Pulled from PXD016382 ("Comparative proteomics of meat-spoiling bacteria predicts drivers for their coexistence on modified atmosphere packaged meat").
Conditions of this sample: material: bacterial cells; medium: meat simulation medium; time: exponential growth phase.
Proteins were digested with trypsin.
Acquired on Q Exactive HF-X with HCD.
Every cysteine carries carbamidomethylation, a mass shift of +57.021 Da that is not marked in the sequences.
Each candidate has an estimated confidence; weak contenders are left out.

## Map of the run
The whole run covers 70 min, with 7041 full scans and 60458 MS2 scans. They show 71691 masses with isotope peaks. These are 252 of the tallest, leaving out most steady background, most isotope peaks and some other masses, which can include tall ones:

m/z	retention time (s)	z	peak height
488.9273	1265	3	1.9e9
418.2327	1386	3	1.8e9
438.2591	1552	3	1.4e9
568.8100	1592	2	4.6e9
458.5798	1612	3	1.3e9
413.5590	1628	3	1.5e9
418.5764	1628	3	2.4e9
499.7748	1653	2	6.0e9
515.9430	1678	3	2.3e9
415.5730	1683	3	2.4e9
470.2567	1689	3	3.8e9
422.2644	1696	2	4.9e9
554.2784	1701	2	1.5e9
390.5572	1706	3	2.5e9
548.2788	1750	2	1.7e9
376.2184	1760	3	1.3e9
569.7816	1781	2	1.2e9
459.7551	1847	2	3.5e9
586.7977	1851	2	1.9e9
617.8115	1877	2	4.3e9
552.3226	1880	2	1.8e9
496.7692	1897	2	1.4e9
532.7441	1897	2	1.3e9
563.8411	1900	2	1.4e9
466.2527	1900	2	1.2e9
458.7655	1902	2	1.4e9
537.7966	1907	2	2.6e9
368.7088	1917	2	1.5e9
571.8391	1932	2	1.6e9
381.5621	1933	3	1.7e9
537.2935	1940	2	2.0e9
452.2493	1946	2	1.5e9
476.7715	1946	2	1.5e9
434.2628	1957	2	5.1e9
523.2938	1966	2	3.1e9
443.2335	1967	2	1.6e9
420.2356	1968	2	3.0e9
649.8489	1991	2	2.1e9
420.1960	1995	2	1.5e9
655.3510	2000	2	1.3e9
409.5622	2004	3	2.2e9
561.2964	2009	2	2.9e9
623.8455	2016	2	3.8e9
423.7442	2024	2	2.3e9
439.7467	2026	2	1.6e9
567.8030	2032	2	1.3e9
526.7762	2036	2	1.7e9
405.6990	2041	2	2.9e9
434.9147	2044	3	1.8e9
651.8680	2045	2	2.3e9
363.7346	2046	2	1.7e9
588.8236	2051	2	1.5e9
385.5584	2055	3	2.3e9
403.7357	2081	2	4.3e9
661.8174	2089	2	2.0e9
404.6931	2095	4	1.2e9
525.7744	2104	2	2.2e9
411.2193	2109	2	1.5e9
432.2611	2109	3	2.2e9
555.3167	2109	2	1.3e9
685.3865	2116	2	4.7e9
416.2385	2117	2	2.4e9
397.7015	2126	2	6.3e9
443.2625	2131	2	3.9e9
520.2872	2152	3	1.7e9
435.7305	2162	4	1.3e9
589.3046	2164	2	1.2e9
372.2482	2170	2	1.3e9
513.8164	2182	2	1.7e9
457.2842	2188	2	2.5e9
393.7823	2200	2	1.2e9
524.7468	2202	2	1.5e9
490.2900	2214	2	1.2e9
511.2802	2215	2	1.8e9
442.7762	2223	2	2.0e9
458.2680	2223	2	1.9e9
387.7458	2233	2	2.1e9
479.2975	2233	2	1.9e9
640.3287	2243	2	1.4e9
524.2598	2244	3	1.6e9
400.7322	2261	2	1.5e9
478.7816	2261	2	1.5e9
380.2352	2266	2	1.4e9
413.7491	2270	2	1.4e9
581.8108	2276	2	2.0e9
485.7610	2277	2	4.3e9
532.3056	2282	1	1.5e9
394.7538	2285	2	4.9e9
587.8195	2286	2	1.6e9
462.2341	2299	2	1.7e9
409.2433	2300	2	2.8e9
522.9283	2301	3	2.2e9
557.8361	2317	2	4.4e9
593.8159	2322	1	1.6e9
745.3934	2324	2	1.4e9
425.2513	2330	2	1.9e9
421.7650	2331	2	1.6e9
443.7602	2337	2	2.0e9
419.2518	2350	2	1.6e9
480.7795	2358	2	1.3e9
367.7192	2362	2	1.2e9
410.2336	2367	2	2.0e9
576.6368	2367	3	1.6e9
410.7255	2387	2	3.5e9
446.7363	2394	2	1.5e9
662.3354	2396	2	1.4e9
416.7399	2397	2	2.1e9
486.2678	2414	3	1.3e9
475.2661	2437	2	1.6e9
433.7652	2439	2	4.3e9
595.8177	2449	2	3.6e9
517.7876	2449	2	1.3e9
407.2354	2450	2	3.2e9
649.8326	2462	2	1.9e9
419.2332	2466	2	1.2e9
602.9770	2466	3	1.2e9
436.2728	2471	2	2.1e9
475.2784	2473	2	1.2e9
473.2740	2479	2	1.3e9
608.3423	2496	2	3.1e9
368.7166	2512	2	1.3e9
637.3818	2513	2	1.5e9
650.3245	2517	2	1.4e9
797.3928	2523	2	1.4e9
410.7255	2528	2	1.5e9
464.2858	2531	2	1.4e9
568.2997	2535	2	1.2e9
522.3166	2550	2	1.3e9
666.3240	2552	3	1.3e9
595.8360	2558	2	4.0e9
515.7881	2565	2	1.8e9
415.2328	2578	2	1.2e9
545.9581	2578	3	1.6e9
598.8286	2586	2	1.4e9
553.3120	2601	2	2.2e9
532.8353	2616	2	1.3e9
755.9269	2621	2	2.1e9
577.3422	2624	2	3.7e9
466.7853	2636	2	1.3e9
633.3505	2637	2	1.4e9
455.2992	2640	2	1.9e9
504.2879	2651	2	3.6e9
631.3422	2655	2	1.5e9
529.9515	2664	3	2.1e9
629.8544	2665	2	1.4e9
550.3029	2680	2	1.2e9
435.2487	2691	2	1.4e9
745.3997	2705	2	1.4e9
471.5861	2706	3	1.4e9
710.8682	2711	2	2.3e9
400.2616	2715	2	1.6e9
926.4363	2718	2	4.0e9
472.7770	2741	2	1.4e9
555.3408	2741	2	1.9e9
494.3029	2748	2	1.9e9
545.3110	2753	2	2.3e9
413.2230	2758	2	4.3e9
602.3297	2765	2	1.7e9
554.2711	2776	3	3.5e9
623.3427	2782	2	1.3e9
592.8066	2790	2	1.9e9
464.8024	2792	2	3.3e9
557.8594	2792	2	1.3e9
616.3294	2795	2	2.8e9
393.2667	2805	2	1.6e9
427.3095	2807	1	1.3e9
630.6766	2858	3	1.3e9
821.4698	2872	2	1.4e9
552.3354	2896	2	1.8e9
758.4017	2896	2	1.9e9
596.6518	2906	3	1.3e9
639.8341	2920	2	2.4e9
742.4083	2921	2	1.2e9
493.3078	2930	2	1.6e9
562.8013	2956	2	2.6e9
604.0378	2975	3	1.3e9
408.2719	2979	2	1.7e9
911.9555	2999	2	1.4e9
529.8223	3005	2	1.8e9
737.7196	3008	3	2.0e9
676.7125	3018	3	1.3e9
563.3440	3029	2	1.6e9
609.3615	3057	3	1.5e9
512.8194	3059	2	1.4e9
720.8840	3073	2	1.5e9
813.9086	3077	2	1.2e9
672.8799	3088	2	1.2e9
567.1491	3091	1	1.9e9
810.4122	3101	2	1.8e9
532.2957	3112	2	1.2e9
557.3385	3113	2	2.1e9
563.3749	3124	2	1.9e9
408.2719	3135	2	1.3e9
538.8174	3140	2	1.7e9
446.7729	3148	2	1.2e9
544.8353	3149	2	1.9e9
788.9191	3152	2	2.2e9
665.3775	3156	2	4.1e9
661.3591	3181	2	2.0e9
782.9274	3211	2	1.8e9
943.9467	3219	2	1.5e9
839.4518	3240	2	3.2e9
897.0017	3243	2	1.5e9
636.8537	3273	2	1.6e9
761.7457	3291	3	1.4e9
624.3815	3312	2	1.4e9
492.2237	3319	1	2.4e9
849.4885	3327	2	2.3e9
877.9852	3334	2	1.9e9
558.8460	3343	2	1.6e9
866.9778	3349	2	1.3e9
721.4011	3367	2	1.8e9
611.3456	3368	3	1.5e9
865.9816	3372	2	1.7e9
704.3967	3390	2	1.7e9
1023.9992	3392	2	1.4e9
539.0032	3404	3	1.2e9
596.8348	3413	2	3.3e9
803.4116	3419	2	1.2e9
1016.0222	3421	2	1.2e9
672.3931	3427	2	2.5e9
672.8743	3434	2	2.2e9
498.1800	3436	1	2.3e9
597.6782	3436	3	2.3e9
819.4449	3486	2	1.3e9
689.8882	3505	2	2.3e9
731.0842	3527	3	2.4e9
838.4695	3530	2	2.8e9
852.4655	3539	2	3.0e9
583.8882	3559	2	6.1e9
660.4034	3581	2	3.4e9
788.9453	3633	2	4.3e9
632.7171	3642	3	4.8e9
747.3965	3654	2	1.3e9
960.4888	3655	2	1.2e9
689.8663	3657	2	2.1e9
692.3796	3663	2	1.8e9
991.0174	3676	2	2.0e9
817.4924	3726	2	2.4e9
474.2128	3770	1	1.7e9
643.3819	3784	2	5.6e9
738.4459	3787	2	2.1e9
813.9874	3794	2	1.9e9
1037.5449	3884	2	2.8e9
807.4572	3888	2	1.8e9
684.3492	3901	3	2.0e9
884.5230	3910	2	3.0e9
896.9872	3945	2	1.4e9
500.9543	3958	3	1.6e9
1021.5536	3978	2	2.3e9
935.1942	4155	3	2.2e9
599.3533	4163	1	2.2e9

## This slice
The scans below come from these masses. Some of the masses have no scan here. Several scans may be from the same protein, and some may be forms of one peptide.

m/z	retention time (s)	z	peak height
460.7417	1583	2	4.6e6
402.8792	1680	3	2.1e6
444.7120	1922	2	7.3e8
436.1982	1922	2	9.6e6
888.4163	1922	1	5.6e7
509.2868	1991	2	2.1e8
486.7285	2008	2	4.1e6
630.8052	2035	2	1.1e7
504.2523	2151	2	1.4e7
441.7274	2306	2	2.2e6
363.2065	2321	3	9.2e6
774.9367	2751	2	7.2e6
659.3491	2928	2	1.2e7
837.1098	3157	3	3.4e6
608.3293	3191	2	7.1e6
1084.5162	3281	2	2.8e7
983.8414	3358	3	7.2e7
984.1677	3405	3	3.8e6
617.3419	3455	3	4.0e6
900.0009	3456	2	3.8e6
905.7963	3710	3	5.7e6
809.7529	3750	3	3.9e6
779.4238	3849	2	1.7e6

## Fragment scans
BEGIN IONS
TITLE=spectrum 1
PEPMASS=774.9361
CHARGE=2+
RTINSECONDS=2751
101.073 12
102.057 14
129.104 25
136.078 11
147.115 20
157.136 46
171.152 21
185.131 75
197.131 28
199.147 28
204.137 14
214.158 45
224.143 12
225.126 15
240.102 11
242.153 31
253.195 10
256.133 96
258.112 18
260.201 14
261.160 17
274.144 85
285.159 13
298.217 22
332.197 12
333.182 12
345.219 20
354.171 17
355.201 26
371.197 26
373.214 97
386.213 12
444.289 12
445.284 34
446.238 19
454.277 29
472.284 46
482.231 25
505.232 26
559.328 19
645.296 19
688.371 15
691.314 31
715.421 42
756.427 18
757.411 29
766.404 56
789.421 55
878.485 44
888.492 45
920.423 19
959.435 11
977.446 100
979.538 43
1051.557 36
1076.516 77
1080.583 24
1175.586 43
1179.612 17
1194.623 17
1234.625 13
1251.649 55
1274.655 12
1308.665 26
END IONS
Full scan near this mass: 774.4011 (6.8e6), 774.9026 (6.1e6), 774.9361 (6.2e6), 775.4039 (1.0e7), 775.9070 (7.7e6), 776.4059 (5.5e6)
Peak labels:
147.115 → y1 +K
260.201 → y2 +L
445.284 → y4 +GQ
715.421 → y7 +GNV
878.485 → y8 +Y
979.538 → y9 +T
1080.583 → y10 +T
1194.623 → y11 +N
1251.649 → y12 +G
185.131 → b2 +AL
298.217 → b3 +I
129.104 → y1-H2O
1234.625 → y12-NH3
157.136 → a2
285.159 → internal-IGN
101.073 → Q immonium
136.078 → Y immonium
First choice: ALIGNTTYGNVGQLK (confidence 98%)
Protein: Putative transcriptional regulator (NifA/NtrC family), LevR (BTBSAS_40058, A0A1D2KTN0)
Another precursor seems to contribute: SSVVVVGTQWGDEGK/2 at m/z 774.40, with y2 204.137, b3 274.144, y3 333.182, b4 373.214, b5 472.284, y5 505.232, y6 691.314, y8 920.423, y9 977.446, y10 1076.516, y11 1175.586, y12 1274.655

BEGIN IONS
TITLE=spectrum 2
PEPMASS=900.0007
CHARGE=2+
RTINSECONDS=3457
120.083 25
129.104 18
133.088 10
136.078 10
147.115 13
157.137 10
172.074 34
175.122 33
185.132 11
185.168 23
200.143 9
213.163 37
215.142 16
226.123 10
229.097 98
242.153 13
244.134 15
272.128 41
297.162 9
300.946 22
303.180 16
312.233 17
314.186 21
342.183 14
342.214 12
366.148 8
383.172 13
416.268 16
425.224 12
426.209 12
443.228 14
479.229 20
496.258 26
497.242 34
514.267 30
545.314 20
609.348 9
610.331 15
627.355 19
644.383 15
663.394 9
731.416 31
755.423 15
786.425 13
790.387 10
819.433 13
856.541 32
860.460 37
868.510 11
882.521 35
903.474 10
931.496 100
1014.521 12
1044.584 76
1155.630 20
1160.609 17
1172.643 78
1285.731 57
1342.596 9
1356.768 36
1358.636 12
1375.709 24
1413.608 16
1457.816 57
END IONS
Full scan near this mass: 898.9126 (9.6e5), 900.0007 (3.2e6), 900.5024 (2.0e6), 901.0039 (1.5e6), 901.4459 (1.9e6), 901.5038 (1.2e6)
Peak labels:
175.122 → y1 +R
303.180 → y2 +Q
416.268 → y3 +I
545.314 → y4 +E
644.383 → y5 +V
731.416 → y6 +S
860.460 → y7 +E
931.496 → y8 +A
1044.584 → y9 +I
1172.643 → y10 +Q
1285.731 → y11 +L
1356.768 → y12 +A
1457.816 → y13 +T
172.074 → b2 +NG
229.097 → b3 +G
342.183 → b4 +I
443.228 → b5 +T
514.267 → b6 +A
627.355 → b7 +L
755.423 → b8 +Q
425.224 → b5-H2O
426.209 → b5-NH3
496.258 → b6-H2O
497.242 → b6-NH3
609.348 → b7-H2O
610.331 → b7-NH3
314.186 → a4
157.137 → internal-AL-CO
185.132 → internal-AL
215.142 → internal-IT
242.153 → internal-LQ
First choice: NGGITALQIAESVEIQR (confidence 99%)
Protein: Putative transcriptional regulator (NifA/NtrC family), LevR (BTBSAS_40058, A0A1D2KTN0)

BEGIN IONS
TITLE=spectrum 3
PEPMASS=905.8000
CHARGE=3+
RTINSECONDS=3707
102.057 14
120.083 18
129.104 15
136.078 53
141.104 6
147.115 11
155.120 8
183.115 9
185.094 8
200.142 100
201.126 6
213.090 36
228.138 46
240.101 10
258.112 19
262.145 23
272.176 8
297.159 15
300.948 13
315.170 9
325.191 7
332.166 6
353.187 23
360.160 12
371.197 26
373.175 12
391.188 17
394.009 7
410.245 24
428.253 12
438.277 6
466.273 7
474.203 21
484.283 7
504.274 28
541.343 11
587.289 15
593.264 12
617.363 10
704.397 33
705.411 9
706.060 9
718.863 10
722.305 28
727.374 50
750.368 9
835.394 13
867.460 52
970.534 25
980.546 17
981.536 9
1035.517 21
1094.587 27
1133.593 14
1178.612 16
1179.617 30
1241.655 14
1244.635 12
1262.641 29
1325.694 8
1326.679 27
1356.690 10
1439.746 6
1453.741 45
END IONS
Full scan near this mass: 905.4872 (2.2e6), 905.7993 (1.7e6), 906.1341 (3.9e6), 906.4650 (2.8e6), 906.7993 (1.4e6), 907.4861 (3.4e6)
Peak labels:
147.115 → y1 +K
262.145 → y2 +D
391.188 → y3 +E
504.274 → y4 +I
617.363 → y5 +I
704.397 → y6 +S
867.460 → y7 +Y
980.546 → y8 +L
1094.587 → y9 +N
1241.655 → y10 +F
1356.690 → y11 +D
1453.741 → y12 +P
727.374 → y12^2+
228.138 → b2 +NI
315.170 → b3 +S
428.253 → b4 +L
541.343 → b5 +I
970.534 → b9
1133.593 → b10 +Y
1262.641 → b11 +E
129.104 → y1-H2O
373.175 → y3-H2O
718.863 → y12-NH3^2+
297.159 → b3-H2O
410.245 → b4-H2O
1244.635 → b11-H2O
200.142 → a2
183.115 → internal-IS-H2O
185.094 → internal-PD-CO
201.126 → internal-IS
213.090 → internal-PD
360.160 → internal-PDF
474.203 → internal-PDFN
587.289 → internal-PDFNL
102.057 → E immonium
120.083 → F immonium
136.078 → Y immonium
First choice: NISLIKDDAYEPDFNLYSIIEDK (confidence 99%)
Protein: Putative transcriptional regulator (NifA/NtrC family), LevR (BTBSAS_40058, A0A1D2KTN0)

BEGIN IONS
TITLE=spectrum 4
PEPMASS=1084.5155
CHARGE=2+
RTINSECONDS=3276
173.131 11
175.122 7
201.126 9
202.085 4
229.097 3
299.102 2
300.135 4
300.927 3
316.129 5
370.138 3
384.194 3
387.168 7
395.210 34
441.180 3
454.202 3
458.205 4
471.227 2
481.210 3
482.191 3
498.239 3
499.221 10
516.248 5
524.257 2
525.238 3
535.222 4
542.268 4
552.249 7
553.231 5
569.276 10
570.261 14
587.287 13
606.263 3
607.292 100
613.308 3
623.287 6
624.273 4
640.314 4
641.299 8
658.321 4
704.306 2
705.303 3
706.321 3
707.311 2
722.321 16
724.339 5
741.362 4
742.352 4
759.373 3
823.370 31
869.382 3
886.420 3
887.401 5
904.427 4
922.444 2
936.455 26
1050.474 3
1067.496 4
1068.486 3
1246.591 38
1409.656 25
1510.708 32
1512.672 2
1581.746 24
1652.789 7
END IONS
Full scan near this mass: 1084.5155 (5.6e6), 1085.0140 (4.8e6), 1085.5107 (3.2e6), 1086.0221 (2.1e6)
Peak labels:
175.122 → y1 +R
395.210 → y3 +GY
607.292 → y5 +PD
722.321 → y6 +D
823.370 → y7 +T
936.455 → y8 +I
542.268 → y9^2+ +F
1246.591 → y10 +Y
1409.656 → y11 +Y
1510.708 → y12 +T
1581.746 → y13 +A
1652.789 → y14 +A
201.126 → b2 +SL
516.248 → b5 +SNN
587.287 → b6 +A
658.321 → b7 +A
759.373 → b8 +T
922.444 → b9 +Y
704.306 → y6-H2O
384.194 → b4-H2O
498.239 → b5-H2O
499.221 → b5-NH3
569.276 → b6-H2O
570.261 → b6-NH3
640.314 → b7-H2O
641.299 → b7-NH3
741.362 → b8-H2O
742.352 → b8-NH3
904.427 → b9-H2O
1067.496 → b10-H2O
1068.486 → b10-NH3
173.131 → a2
202.085 → internal-SN
229.097 → internal-NN
300.135 → internal-NNA
316.129 → internal-SNN
387.168 → internal-SNNA
First choice: SLSNNAATYYFITDPDGYR (confidence 99%)
Protein: Aldoketomutase (CNY62_04295, A0A1D2L2M7)

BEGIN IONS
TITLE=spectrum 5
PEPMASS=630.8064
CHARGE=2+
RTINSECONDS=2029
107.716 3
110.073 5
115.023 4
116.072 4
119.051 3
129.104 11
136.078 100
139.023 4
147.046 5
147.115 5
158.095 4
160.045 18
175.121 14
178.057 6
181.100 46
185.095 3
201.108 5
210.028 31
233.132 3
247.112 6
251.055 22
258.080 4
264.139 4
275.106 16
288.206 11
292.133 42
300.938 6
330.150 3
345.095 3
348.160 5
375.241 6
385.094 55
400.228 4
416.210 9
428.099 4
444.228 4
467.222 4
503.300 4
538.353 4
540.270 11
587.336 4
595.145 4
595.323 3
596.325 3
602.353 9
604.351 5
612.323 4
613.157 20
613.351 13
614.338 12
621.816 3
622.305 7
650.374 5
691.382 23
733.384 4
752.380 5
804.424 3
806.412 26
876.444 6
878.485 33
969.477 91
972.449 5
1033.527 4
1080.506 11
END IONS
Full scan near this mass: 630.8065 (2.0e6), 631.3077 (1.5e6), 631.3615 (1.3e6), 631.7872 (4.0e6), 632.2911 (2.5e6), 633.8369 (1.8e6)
Peak labels:
175.121 → y1 +R
288.206 → y2 +L
375.241 → y3 +S
503.300 → y4 +Q
604.351 → y5 +T
691.382 → y6 +S
806.412 → y7 +D
969.477 → y8 +Y
292.133 → b2 +YQ
158.095 → y1-NH3
1080.506 → y9-NH3
540.270 → y9-H2O^2+
275.106 → b2-NH3
264.139 → a2
136.078 → Y immonium
First choice: YQYDSTQSLR (confidence 99%)
Protein: Heptaprenyl diphosphate synthase (CNY62_09835, A0A1D2L037)

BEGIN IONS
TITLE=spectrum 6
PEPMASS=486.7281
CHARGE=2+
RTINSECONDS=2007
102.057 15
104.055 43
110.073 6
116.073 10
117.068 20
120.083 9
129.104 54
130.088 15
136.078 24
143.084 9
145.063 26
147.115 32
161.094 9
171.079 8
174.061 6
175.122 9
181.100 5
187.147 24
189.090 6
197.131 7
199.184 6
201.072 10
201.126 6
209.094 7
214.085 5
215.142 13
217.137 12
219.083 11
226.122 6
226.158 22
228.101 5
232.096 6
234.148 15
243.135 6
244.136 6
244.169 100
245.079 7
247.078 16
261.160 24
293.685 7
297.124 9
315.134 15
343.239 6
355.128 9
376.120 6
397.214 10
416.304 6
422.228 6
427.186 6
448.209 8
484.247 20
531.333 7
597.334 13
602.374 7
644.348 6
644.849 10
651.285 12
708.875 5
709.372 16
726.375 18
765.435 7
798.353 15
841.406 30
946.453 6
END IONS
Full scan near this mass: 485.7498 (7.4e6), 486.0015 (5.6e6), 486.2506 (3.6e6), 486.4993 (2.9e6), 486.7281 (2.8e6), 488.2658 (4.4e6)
Peak labels:
147.115 → y1 +K
234.148 → y2 +S
397.214 → y3 +Y
484.247 → y4 +S
597.334 → y5 +L
726.375 → y6 +E
841.406 → y7 +N[Deamidated]
247.078 → b2 +MN[Deamidated]
376.120 → b3 +E
129.104 → y1-H2O
130.088 → y1-NH3
219.083 → a2
102.057 → E immonium
104.055 → M immonium
136.078 → Y immonium
First choice: MN[Deamidated]ELSYSK (confidence 99%)
Protein: Large ribosomal subunit protein bL20 (rplT, A0A1D2LY64)

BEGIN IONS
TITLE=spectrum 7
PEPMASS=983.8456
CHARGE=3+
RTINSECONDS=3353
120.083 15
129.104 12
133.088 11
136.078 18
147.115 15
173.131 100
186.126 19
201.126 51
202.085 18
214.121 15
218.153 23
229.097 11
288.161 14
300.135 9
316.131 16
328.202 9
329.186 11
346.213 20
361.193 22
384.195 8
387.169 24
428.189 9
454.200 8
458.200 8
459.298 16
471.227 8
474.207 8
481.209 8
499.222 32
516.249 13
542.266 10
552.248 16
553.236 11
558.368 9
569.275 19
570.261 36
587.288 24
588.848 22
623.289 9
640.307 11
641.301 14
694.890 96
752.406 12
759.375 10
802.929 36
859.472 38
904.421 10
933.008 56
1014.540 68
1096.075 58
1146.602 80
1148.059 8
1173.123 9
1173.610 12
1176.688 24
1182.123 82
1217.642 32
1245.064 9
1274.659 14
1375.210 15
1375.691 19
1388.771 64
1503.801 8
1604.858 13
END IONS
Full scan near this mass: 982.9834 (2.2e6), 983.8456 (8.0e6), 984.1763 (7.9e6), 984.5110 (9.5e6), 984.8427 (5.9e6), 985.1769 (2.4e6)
Against scan 4, the neutral mass is about 781.50 Da heavier. Recurring here: that scan's b2, b5, b6 and b8. Moved by the same mass, divided by the ion's charge: that scan's y3 to 1176.688 (y10 here), y5 to 1388.771 (y12 here), y6 to 1503.801 (y13 here), y7 to 1604.858 (y14 here), y9^2+ to 933.008 (y16^2+ here).
Peak labels:
147.115 → y1 +K
218.153 → y2 +A
346.213 → y3 +Q
459.298 → y4 +I
558.368 → y5 +V
1176.688 → y10
588.848 → y10^2+
1388.771 → y12 +PD
694.890 → y12^2+
1503.801 → y13 +D
752.406 → y13^2+
1604.858 → y14 +T
802.929 → y14^2+
859.472 → y15^2+ +I
933.008 → y16^2+ +F
1014.540 → y17^2+ +Y
1096.075 → y18^2+ +Y
1146.602 → y19^2+ +T
1182.123 → y20^2+ +A
1217.642 → y21^2+ +A
1274.659 → y22^2+ +N
201.126 → b2 +SL
288.161 → b3 +S
516.249 → b5 +NN
587.288 → b6 +A
759.375 → b8 +AT
129.104 → y1-H2O
328.202 → y3-H2O
329.186 → y3-NH3
1173.610 → y20-NH3^2+
384.195 → b4-H2O
499.222 → b5-NH3
569.275 → b6-H2O
570.261 → b6-NH3
641.301 → b7-NH3
904.421 → b9-H2O
173.131 → a2
202.085 → internal-SN
229.097 → internal-NN
300.135 → internal-NNA
316.131 → internal-SNN
387.169 → internal-SNNA
428.189 → internal-TYY
474.207 → internal-YYF
120.083 → F immonium
136.078 → Y immonium
First choice: SLSNNAATYYFITDPDGYRIEVIQAK (confidence 99%)
Protein: Aldoketomutase (CNY62_04295, A0A1D2L2M7)

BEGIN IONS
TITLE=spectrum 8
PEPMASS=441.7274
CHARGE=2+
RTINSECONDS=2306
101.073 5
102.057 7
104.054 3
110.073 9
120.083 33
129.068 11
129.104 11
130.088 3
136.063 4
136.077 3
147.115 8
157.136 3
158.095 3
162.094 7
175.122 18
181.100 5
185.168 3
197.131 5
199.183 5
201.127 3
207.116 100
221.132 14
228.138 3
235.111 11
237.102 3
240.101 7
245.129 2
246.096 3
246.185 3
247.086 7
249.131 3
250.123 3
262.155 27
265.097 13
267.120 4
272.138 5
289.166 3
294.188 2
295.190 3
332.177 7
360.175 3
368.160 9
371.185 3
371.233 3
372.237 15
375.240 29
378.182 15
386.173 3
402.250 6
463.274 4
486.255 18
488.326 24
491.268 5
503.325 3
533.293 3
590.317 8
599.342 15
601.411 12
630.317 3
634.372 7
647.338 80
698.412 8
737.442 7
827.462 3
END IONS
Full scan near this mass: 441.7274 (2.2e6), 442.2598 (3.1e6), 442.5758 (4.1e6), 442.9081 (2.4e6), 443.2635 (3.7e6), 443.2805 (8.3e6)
Peak labels: -
First choice: no peptide assigned

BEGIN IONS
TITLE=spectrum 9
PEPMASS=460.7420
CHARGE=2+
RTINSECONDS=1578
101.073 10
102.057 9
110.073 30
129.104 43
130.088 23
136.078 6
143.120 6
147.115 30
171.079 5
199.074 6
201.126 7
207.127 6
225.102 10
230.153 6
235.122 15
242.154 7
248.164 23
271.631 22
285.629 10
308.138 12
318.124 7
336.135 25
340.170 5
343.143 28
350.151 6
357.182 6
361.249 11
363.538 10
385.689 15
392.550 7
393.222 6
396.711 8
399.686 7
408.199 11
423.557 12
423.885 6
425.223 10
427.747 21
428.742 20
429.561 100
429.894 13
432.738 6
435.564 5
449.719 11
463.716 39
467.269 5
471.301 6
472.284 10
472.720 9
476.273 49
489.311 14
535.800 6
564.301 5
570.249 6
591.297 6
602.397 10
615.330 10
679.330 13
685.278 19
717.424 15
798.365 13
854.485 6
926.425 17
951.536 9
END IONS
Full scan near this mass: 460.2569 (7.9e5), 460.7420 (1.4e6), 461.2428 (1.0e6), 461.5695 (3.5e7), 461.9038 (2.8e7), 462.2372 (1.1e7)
Peak labels:
147.115 → y1 +K
564.301 → y4 +M[Oxidation]NR
679.330 → y5 +D
340.170 → y5^2+
396.711 → y6^2+ +I
425.223 → y7^2+ +G
242.154 → b3 +AGI
357.182 → b4 +D
129.104 → y1-H2O
130.088 → y1-NH3
615.330 → y5-CH4SO
393.222 → y7-CH4SO^2+
101.073 → a2
428.742 → parent-CH4SO^2+
First choice: AGIDM[Oxidation]NRK (confidence 90%)
Protein: Large ribosomal subunit protein bL20 (rplT, A0A1D2LY64)

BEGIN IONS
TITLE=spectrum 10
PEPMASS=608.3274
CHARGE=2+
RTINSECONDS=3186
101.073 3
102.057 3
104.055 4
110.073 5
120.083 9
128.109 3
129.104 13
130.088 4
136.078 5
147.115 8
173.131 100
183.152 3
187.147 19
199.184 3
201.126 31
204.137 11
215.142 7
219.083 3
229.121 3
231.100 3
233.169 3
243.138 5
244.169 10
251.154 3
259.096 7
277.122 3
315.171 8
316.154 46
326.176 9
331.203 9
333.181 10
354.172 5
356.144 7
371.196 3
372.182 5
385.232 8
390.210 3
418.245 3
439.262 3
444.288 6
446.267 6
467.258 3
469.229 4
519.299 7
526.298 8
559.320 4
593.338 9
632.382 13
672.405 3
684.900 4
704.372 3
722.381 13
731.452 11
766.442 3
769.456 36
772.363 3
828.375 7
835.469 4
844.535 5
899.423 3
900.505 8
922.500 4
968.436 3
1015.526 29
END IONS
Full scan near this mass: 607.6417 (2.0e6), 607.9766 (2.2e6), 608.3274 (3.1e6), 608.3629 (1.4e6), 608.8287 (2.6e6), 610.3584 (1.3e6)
Peak labels:
147.115 → y1 +K
244.169 → y2 +P
331.203 → y3 +S
444.288 → y4 +L
559.320 → y5 +D
672.405 → y6 +L
769.456 → y7 +P
385.232 → y7^2+
900.505 → y8 +M
1015.526 → y9 +D
201.126 → b2 +SI
316.154 → b3 +D
772.363 → b7
129.104 → y1-H2O
130.088 → y1-NH3
173.131 → a2
229.121 → internal-ID
326.176 → internal-PLD
439.262 → internal-PLDL
526.298 → internal-PLDLS
104.055 → M immonium
First choice: SIDMPLDLSPK (confidence 99%)
Protein: Putative transcriptional regulator (NifA/NtrC family), LevR (BTBSAS_40058, A0A1D2KTN0)
Another precursor seems to contribute: MSHISTGGGASLEFIEGK/3 at m/z 607.64, with y2 204.137, b2 219.083, y3 333.181, b3 356.144, y4 446.267, b4 469.229, y5 593.338, y6 722.381, b9 828.375, y7 835.469, y8 922.500

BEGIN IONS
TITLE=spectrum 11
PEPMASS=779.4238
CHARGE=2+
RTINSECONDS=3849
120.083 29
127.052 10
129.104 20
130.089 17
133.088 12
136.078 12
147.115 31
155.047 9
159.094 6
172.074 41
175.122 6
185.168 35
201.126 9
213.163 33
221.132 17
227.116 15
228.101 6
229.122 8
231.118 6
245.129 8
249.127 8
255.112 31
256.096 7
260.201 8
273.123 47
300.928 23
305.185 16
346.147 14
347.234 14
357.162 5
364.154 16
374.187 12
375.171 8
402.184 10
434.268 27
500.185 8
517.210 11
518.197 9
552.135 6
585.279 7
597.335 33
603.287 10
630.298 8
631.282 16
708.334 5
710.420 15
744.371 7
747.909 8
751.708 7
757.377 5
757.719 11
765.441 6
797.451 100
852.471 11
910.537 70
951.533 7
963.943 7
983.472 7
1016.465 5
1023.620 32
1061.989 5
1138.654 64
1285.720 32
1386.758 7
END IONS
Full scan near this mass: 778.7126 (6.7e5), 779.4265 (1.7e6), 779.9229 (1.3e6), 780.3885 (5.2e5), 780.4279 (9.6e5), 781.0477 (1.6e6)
Peak labels:
147.115 → y1 +K
260.201 → y2 +L
347.234 → y3 +S
434.268 → y4 +S
597.335 → y5 +Y
710.420 → y6 +L
797.451 → y7 +S
910.537 → y8 +L
1023.620 → y9 +L
1138.654 → y10 +D
1285.720 → y11 +F
1386.758 → y12 +T
172.074 → b2 +GN
273.123 → b3 +T
129.104 → y1-H2O
130.089 → y1-NH3
155.047 → b2-NH3
255.112 → b3-H2O
256.096 → b3-NH3
402.184 → b4-H2O
517.210 → b5-H2O
518.197 → b5-NH3
630.298 → b6-H2O
631.282 → b6-NH3
744.371 → b7-NH3
245.129 → a3
201.126 → internal-LS
221.132 → internal-TF-CO
229.122 → internal-DL
231.118 → internal-TF-H2O
249.127 → internal-TF
346.147 → internal-TFD-H2O
364.154 → internal-TFD
120.083 → F immonium
136.078 → Y immonium
First choice: GNTFDLLSLYSSLK (confidence 99%)
Protein: Heptaprenyl diphosphate synthase (CNY62_09835, A0A1D2L037)

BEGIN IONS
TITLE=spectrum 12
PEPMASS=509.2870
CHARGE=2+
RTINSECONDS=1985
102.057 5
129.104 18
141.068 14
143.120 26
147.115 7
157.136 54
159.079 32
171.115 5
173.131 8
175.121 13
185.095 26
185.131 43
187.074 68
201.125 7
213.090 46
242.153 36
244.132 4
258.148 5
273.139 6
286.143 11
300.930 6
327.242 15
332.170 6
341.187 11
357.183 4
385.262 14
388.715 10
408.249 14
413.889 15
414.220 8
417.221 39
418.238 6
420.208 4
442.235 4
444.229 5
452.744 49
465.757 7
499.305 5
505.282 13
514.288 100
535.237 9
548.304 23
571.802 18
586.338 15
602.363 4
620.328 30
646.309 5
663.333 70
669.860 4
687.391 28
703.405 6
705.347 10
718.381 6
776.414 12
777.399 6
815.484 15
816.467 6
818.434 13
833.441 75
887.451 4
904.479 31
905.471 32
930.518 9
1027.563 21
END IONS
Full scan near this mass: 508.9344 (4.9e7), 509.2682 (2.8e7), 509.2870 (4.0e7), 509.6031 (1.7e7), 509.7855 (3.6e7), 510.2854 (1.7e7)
Compared with scan 9, the neutral mass is about 97.09 Da heavier. Shared peaks include scan 9's y1. Moved by the same mass, divided by the ion's charge: that scan's y5 to 776.414 (y6 here), y5^2+ to 388.715 (y6^2+ here).
Peak labels:
147.115 → y1 +K
548.304 → y4 +MNR
663.333 → y5 +D
332.170 → y5^2+
776.414 → y6 +I
388.715 → y6^2+
833.441 → y7 +G
417.221 → y7^2+
904.479 → y8 +A
452.744 → y8^2+
185.131 → b2 +LA
242.153 → b3 +G
129.104 → y1-H2O
646.309 → y5-NH3
887.451 → y8-NH3
444.229 → y8-NH3^2+
157.136 → a2
357.183 → internal-AGID
First choice: LAGIDMNRK (confidence 99%)
Protein: Large ribosomal subunit protein bL20 (rplT, A0A1D2LY64)
Another precursor seems to contribute: GEVPDPDKTSNPIR/3 at m/z 508.93, with y1 175.121, b2 187.074, b3 286.143, y3 385.262, y4 499.305, y5 586.338, y6 687.391, y7 815.484, y8 930.518, y9 1027.563

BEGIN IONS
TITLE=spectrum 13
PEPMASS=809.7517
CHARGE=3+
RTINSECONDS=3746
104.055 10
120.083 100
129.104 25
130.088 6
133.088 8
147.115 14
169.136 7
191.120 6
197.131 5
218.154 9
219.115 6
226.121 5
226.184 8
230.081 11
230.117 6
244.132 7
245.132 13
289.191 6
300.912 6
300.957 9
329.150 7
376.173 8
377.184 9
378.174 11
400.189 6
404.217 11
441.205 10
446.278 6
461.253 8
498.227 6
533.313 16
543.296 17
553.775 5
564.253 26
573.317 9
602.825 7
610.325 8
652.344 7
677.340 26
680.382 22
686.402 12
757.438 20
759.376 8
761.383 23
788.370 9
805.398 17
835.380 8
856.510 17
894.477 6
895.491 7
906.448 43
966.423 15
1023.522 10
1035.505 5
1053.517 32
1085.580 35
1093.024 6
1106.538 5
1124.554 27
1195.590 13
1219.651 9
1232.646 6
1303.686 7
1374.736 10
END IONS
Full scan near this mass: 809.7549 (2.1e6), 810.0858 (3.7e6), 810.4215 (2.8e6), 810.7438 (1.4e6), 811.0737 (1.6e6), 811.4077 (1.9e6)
Peak labels:
147.115 → y1 +K
218.154 → y2 +A
289.191 → y3 +A
404.217 → y4 +D
564.253 → y5 +C
677.340 → y6 +L
805.398 → y7 +Q
906.448 → y8 +T
1053.517 → y9 +F
1124.554 → y10 +A
1195.590 → y11 +A
573.317 → b5
686.402 → b6 +L
757.438 → b7 +A
856.510 → b8 +V
1085.580 → b10 +ND
543.296 → b10^2+
1232.646 → b11 +F
1303.686 → b12 +A
652.344 → b12^2+
1374.736 → b13 +A
129.104 → y1-H2O
130.088 → y1-NH3
788.370 → y7-NH3
1035.505 → y9-H2O
1106.538 → y10-H2O
553.775 → y10-H2O^2+
191.120 → internal-FA-CO
219.115 → internal-FA
230.081 → internal-ND
230.117 → internal-TQ
329.150 → internal-VND
377.184 → internal-FTQ
400.189 → internal-AVND
104.055 → M immonium
120.083 → F immonium
First choice: KMLAELAVNDFAAFTQLCDAAK (confidence 99%)
Protein: Large ribosomal subunit protein bL20 (rplT, A0A1D2LY64)

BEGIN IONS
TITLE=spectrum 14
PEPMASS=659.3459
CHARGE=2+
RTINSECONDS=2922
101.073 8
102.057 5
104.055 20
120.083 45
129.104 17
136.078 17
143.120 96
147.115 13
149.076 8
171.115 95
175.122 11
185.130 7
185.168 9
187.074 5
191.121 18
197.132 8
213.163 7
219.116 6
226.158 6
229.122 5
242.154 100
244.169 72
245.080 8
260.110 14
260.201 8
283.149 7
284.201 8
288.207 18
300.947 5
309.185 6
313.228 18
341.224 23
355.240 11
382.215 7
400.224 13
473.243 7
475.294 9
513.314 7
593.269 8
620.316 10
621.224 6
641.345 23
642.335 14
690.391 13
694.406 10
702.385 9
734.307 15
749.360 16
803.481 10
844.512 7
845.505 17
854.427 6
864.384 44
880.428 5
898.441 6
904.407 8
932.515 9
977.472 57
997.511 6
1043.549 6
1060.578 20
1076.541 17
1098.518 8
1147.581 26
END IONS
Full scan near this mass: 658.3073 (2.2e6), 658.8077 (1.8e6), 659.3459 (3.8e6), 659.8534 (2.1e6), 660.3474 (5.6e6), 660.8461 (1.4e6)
Peak labels:
147.115 → y1 +K
244.169 → y2 +P
473.243 → y4 +ND
620.316 → y5 +F
749.360 → y6 +E
864.384 → y7 +D
977.472 → y8 +L
1076.541 → y9 +V
1147.581 → y10 +A
171.115 → b2 +AV
242.154 → b3 +A
341.224 → b4 +V
129.104 → y1-H2O
226.158 → y2-H2O
143.120 → a2
313.228 → a4
185.168 → internal-VL-CO
213.163 → internal-VL
229.122 → internal-LD
245.080 → internal-DE
284.201 → internal-AVL
102.057 → E immonium
120.083 → F immonium
First choice: AVAVLDEFNDPK (confidence 99%)
Protein: Heptaprenyl diphosphate synthase (CNY62_09835, A0A1D2L037)

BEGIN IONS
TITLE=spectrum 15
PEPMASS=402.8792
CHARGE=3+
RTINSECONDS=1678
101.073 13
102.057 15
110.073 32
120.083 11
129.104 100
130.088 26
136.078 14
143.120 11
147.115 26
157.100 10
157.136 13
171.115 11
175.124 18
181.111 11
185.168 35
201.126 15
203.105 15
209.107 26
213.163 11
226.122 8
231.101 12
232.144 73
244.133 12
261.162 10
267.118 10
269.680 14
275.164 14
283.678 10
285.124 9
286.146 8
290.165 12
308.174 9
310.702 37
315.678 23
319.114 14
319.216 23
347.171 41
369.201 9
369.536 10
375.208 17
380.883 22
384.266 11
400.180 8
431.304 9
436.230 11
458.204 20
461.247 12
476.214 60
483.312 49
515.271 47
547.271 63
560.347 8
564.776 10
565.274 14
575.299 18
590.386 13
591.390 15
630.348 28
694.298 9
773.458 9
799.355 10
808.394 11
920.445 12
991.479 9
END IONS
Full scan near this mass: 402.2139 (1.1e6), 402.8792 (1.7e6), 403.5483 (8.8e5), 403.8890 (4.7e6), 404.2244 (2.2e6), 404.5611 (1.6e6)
Peak labels:
147.115 → y1 +K
436.230 → y4 +AAM[Oxidation]
565.274 → y5 +E
808.394 → y7 +DK
461.247 → y8^2+ +I
547.271 → y10^2+ +GD
171.115 → b2 +LG
286.146 → b3 +D
129.104 → y1-H2O
130.088 → y1-NH3
515.271 → y10-CH4SO^2+
143.120 → a2
102.057 → E immonium
First choice: LGDIDKEAAM[Oxidation]K (confidence 90%)
Protein: Heptaprenyl diphosphate synthase (CNY62_09835, A0A1D2L037)
Another precursor seems to contribute: IRVNM[Oxidation]VEDGR/3 at m/z 402.21, with y2 232.144, y3 347.171, y4 476.214, b4 483.312, b5 630.348

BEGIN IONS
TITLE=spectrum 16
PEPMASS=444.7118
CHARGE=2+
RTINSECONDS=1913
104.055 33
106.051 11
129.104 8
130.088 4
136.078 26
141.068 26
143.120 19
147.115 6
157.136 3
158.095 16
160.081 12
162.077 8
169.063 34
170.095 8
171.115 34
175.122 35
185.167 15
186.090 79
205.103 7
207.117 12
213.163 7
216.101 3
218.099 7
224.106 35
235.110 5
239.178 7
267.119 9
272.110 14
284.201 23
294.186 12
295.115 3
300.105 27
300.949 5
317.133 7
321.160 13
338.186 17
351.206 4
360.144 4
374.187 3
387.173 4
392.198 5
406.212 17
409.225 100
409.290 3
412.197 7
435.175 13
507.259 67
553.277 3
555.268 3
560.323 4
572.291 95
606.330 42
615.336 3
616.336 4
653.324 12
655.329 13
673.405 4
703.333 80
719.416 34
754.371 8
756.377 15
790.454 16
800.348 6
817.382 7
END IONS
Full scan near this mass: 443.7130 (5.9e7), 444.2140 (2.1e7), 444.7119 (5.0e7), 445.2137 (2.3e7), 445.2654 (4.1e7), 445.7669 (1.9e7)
Peak labels:
175.122 → y1 +R
338.186 → y2 +Y
409.225 → y3 +A
572.291 → y4 +Y
703.333 → y5 +M
817.382 → y6 +N
186.090 → b2 +AN
317.133 → b3 +M
321.160 → y2-NH3
392.198 → y3-NH3
555.268 → y4-NH3
800.348 → y6-NH3
169.063 → b2-NH3
300.105 → b3-NH3
158.095 → a2
207.117 → internal-YA-CO
235.110 → internal-YA
267.119 → internal-MY-CO
295.115 → internal-MY
104.055 → M immonium
136.078 → Y immonium
First choice: ANMYAYR (confidence 99%)
Protein: Large ribosomal subunit protein bL20 (rplT, A0A1D2LY64)

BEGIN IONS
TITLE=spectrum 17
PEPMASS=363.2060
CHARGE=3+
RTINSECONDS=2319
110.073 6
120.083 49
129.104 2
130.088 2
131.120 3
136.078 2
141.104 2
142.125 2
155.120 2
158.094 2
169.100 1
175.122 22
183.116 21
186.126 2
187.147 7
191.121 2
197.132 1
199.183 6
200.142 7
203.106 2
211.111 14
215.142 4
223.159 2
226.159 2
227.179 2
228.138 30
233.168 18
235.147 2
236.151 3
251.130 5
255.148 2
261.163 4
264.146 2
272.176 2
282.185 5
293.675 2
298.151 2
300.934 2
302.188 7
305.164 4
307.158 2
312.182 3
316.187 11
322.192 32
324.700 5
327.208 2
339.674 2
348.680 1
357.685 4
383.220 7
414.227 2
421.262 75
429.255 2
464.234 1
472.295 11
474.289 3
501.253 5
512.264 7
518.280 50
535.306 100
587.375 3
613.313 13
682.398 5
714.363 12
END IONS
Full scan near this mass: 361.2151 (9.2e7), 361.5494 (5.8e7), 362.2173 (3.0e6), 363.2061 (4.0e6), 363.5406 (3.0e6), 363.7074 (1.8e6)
Peak labels:
175.122 → y1 +R
312.182 → y2 +H
383.220 → y3 +A
512.264 → y4 +E
613.313 → y5 +T
307.158 → y5^2+
714.363 → y6 +T
357.685 → y6^2+
414.227 → y7^2+ +L
261.163 → b2 +FL
158.094 → y1-NH3
298.151 → y5-H2O^2+
348.680 → y6-H2O^2+
233.168 → a2
110.073 → H immonium
120.083 → F immonium
First choice: FLLTTEAHR (confidence 99%)
Protein: Putative transcriptional regulator (NifA/NtrC family), LevR (BTBSAS_40058, A0A1D2KTN0)

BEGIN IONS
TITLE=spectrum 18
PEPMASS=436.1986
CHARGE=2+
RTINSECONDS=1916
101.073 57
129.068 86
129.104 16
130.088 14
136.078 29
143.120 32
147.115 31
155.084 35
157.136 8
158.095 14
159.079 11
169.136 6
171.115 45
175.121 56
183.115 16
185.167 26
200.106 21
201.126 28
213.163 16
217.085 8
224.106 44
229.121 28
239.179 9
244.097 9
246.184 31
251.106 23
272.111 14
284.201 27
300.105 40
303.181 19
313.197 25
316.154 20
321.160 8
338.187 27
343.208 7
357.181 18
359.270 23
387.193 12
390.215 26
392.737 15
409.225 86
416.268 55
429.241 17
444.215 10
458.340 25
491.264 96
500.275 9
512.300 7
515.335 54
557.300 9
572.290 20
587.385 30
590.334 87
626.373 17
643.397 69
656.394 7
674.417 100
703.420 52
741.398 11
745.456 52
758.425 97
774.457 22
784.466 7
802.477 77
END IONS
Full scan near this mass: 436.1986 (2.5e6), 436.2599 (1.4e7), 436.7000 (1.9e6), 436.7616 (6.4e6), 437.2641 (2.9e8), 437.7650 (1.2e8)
Peak labels:
175.121 → y1 +R
338.187 → y2 +Y
409.225 → y3 +A
572.290 → y4 +Y
300.105 → b3 +AN[Ammonia-loss]M
158.095 → y1-NH3
321.160 → y2-NH3
272.111 → a3
136.078 → Y immonium
First choice: AN[Ammonia-loss]MYAYR (confidence 35%)
Protein: Large ribosomal subunit protein bL20 (rplT, A0A1D2LY64), if the peptide is right

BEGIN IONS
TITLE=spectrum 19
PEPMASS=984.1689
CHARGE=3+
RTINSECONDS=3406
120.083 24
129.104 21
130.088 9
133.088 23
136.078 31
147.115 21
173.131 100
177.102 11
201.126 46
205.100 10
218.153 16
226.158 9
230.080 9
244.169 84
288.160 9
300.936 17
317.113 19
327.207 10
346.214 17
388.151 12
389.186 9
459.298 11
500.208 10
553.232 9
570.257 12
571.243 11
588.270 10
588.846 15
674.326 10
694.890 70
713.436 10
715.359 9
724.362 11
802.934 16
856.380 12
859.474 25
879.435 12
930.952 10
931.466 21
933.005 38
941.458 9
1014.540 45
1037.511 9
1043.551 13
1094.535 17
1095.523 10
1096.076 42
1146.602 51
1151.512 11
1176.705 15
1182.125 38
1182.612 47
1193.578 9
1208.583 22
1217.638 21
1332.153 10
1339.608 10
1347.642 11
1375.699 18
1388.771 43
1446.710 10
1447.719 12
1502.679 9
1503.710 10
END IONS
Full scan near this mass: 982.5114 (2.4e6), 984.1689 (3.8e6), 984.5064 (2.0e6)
Compared with scan 7, this peptide measures about 0.97 Da heavier. The peaks in common include that scan's y14^2+, y15^2+, y16^2+, y17^2+, y18^2+, y19^2+, y20^2+ and y21^2+. Moved by the same mass: that scan's b6 to 588.270.
Peak labels:
147.115 → y1 +K
218.153 → y2 +A
346.214 → y3 +Q
459.298 → y4 +I
588.846 → y10^2+
1388.771 → y12 +PD
694.890 → y12^2+
802.934 → y14^2+ +TD
859.474 → y15^2+ +I
933.005 → y16^2+ +F
1014.540 → y17^2+ +Y
1096.076 → y18^2+ +Y
1146.602 → y19^2+ +T
1182.125 → y20^2+ +A
1217.638 → y21^2+ +A
1375.699 → y24^2+ +SN[Deamidated]N
201.126 → b2 +SL
288.160 → b3 +S
588.270 → b6 +N[Deamidated]NA
129.104 → y1-H2O
130.088 → y1-NH3
500.208 → b5-NH3
570.257 → b6-H2O
571.243 → b6-NH3
173.131 → a2
230.080 → internal-N[Deamidated]N
317.113 → internal-SN[Deamidated]N
388.151 → internal-SN[Deamidated]NA
120.083 → F immonium
136.078 → Y immonium
First choice: SLSN[Deamidated]NAATYYFITDPDGYRIEVIQAK (confidence 70%); else SLSNN[Deamidated]AATYYFITDPDGYRIEVIQAK (confidence 25%)
Protein: Aldoketomutase (CNY62_04295, A0A1D2L2M7)

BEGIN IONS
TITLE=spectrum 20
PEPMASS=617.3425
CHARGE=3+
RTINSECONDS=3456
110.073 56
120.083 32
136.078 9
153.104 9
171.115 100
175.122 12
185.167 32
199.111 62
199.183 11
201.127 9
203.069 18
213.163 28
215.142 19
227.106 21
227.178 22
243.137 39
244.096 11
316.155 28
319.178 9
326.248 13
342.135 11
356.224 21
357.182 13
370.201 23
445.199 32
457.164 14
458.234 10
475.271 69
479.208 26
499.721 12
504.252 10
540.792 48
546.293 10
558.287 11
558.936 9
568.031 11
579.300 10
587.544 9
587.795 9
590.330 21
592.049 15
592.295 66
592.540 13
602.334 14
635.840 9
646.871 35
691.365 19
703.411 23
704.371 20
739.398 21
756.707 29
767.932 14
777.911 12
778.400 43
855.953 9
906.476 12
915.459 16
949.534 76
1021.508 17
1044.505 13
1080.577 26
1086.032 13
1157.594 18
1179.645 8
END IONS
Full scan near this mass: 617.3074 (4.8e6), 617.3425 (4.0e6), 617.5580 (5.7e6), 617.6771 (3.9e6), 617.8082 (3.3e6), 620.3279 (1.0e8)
Peak labels:
175.122 → y1 +R
602.334 → y5
739.398 → y6 +H
370.201 → y6^2+
949.534 → y8 +PL
475.271 → y8^2+
1080.577 → y9 +M
540.792 → y9^2+
1179.645 → y10 +V
590.330 → y10^2+
646.871 → y11^2+ +L
703.411 → y12^2+ +I
767.932 → y13^2+ +E
203.069 → b2 +SD
316.155 → b3 +I
445.199 → b4 +E
558.287 → b5 +I
326.248 → internal-ILV
356.224 → internal-IEI
110.073 → H immonium
First choice: SDIEILVMPLHEVAQR (confidence 99%)
Protein: Putative transcriptional regulator (NifA/NtrC family), LevR (BTBSAS_40058, A0A1D2KTN0)

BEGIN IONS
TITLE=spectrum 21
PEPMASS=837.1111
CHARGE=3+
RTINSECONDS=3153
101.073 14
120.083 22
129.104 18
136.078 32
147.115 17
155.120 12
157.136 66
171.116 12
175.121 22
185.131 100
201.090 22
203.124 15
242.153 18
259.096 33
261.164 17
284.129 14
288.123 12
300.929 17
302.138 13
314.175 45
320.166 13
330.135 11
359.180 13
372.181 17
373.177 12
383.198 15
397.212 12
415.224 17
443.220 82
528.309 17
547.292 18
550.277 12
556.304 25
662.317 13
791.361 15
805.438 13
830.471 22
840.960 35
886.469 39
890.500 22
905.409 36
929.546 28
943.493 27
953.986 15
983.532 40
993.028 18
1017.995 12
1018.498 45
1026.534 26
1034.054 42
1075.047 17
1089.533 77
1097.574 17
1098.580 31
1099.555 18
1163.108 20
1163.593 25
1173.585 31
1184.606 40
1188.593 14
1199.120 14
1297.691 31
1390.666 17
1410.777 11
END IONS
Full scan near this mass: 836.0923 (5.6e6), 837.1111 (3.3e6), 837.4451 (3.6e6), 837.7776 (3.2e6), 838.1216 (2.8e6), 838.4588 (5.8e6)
Peak labels:
147.115 → y1 +K
1026.534 → y10
1097.574 → y11 +A
1184.606 → y12 +S
1297.691 → y13 +L
1410.777 → y14 +I
805.438 → y16^2+ +QA
840.960 → y17^2+ +A
890.500 → y18^2+ +V
983.532 → y20^2+ +GE
1034.054 → y21^2+ +T
1098.580 → y22^2+ +E
1163.108 → y23^2+ +E
185.131 → b2 +LA
314.175 → b3 +E
443.220 → b4 +E
129.104 → y1-H2O
1173.585 → b24-NH3^2+
157.136 → a2
415.224 → a4
201.090 → internal-AE
259.096 → internal-EE
288.123 → internal-ETG
330.135 → internal-AEE
101.073 → Q immonium
136.078 → Y immonium
First choice: LAEETGEVAQAILSAGNSSGSVYKK (confidence 99%)
Protein: Uncharacterized protein (BTBSAS_50128, A0A1D2KK11)
Another precursor seems to contribute: GLIDSVALNEDGSIDR/2 at m/z 837.44, with b2 171.116, y1 175.121, y5 547.292, y6 662.317, y7 791.361, y8 905.409, y9 1018.498, y10 1089.533, y13 1390.666

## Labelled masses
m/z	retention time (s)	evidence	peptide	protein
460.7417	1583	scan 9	AGIDM[Oxidation]NRK	rplT
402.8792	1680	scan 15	LGDIDKEAAM[Oxidation]K	Heptaprenyl diphosphate synthase (A0A1D2L037)
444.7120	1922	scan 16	ANMYAYR	rplT
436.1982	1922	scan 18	AN[Ammonia-loss]MYAYR (only a guess)	rplT, if the peptide is right
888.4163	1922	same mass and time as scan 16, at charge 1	ANMYAYR	rplT
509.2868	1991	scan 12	LAGIDMNRK	rplT
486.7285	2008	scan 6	MN[Deamidated]ELSYSK	rplT
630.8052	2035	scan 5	YQYDSTQSLR	Heptaprenyl diphosphate synthase (A0A1D2L037)
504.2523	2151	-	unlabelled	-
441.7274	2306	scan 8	unlabelled	-
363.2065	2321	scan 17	FLLTTEAHR	Putative transcriptional regulator (NifA/NtrC family), LevR (A0A1D2KTN0)
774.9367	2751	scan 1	ALIGNTTYGNVGQLK	Putative transcriptional regulator (NifA/NtrC family), LevR (A0A1D2KTN0)
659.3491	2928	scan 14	AVAVLDEFNDPK	Heptaprenyl diphosphate synthase (A0A1D2L037)
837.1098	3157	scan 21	LAEETGEVAQAILSAGNSSGSVYKK	Uncharacterized protein (A0A1D2KK11)
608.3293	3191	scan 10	SIDMPLDLSPK	Putative transcriptional regulator (NifA/NtrC family), LevR (A0A1D2KTN0)
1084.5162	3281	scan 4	SLSNNAATYYFITDPDGYR	Aldoketomutase (A0A1D2L2M7)
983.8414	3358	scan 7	SLSNNAATYYFITDPDGYRIEVIQAK	Aldoketomutase (A0A1D2L2M7)
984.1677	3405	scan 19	SLSN[Deamidated]NAATYYFITDPDGYRIEVIQAK (site uncertain)	Aldoketomutase (A0A1D2L2M7)
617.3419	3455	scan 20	SDIEILVMPLHEVAQR	Putative transcriptional regulator (NifA/NtrC family), LevR (A0A1D2KTN0)
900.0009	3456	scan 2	NGGITALQIAESVEIQR	Putative transcriptional regulator (NifA/NtrC family), LevR (A0A1D2KTN0)
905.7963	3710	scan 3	NISLIKDDAYEPDFNLYSIIEDK	Putative transcriptional regulator (NifA/NtrC family), LevR (A0A1D2KTN0)
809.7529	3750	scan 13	KMLAELAVNDFAAFTQLCDAAK	rplT
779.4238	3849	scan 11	GNTFDLLSLYSSLK	Heptaprenyl diphosphate synthase (A0A1D2L037)

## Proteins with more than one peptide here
- Scans 1, 2, 3, 10, 17 and 20: 6 peptides of Putative transcriptional regulator (NifA/NtrC family), LevR (BTBSAS_40058, A0A1D2KTN0). These scans cover residues 26-42, 303-311, 325-339, 403-425, 608-618 and 753-768 of its 943 residues.
- Scans 4, 7 and 19: 2 peptides of Aldoketomutase (CNY62_04295, A0A1D2L2M7). These scans cover residues 104-129 of its 129 residues.
- Scans 5, 11, 14 and 15: 4 peptides of Heptaprenyl diphosphate synthase (CNY62_09835, A0A1D2L037). These scans cover residues 6-19, 67-77, 161-170 and 300-311 of its 328 residues.
- Scans 6, 9, 12, 13 and 16: 5 peptides of Large ribosomal subunit protein bL20 (rplT, A0A1D2LY64). These scans cover residues 42-48, 71-78 and 85-114 of its 119 residues. Scan 18 may belong here too.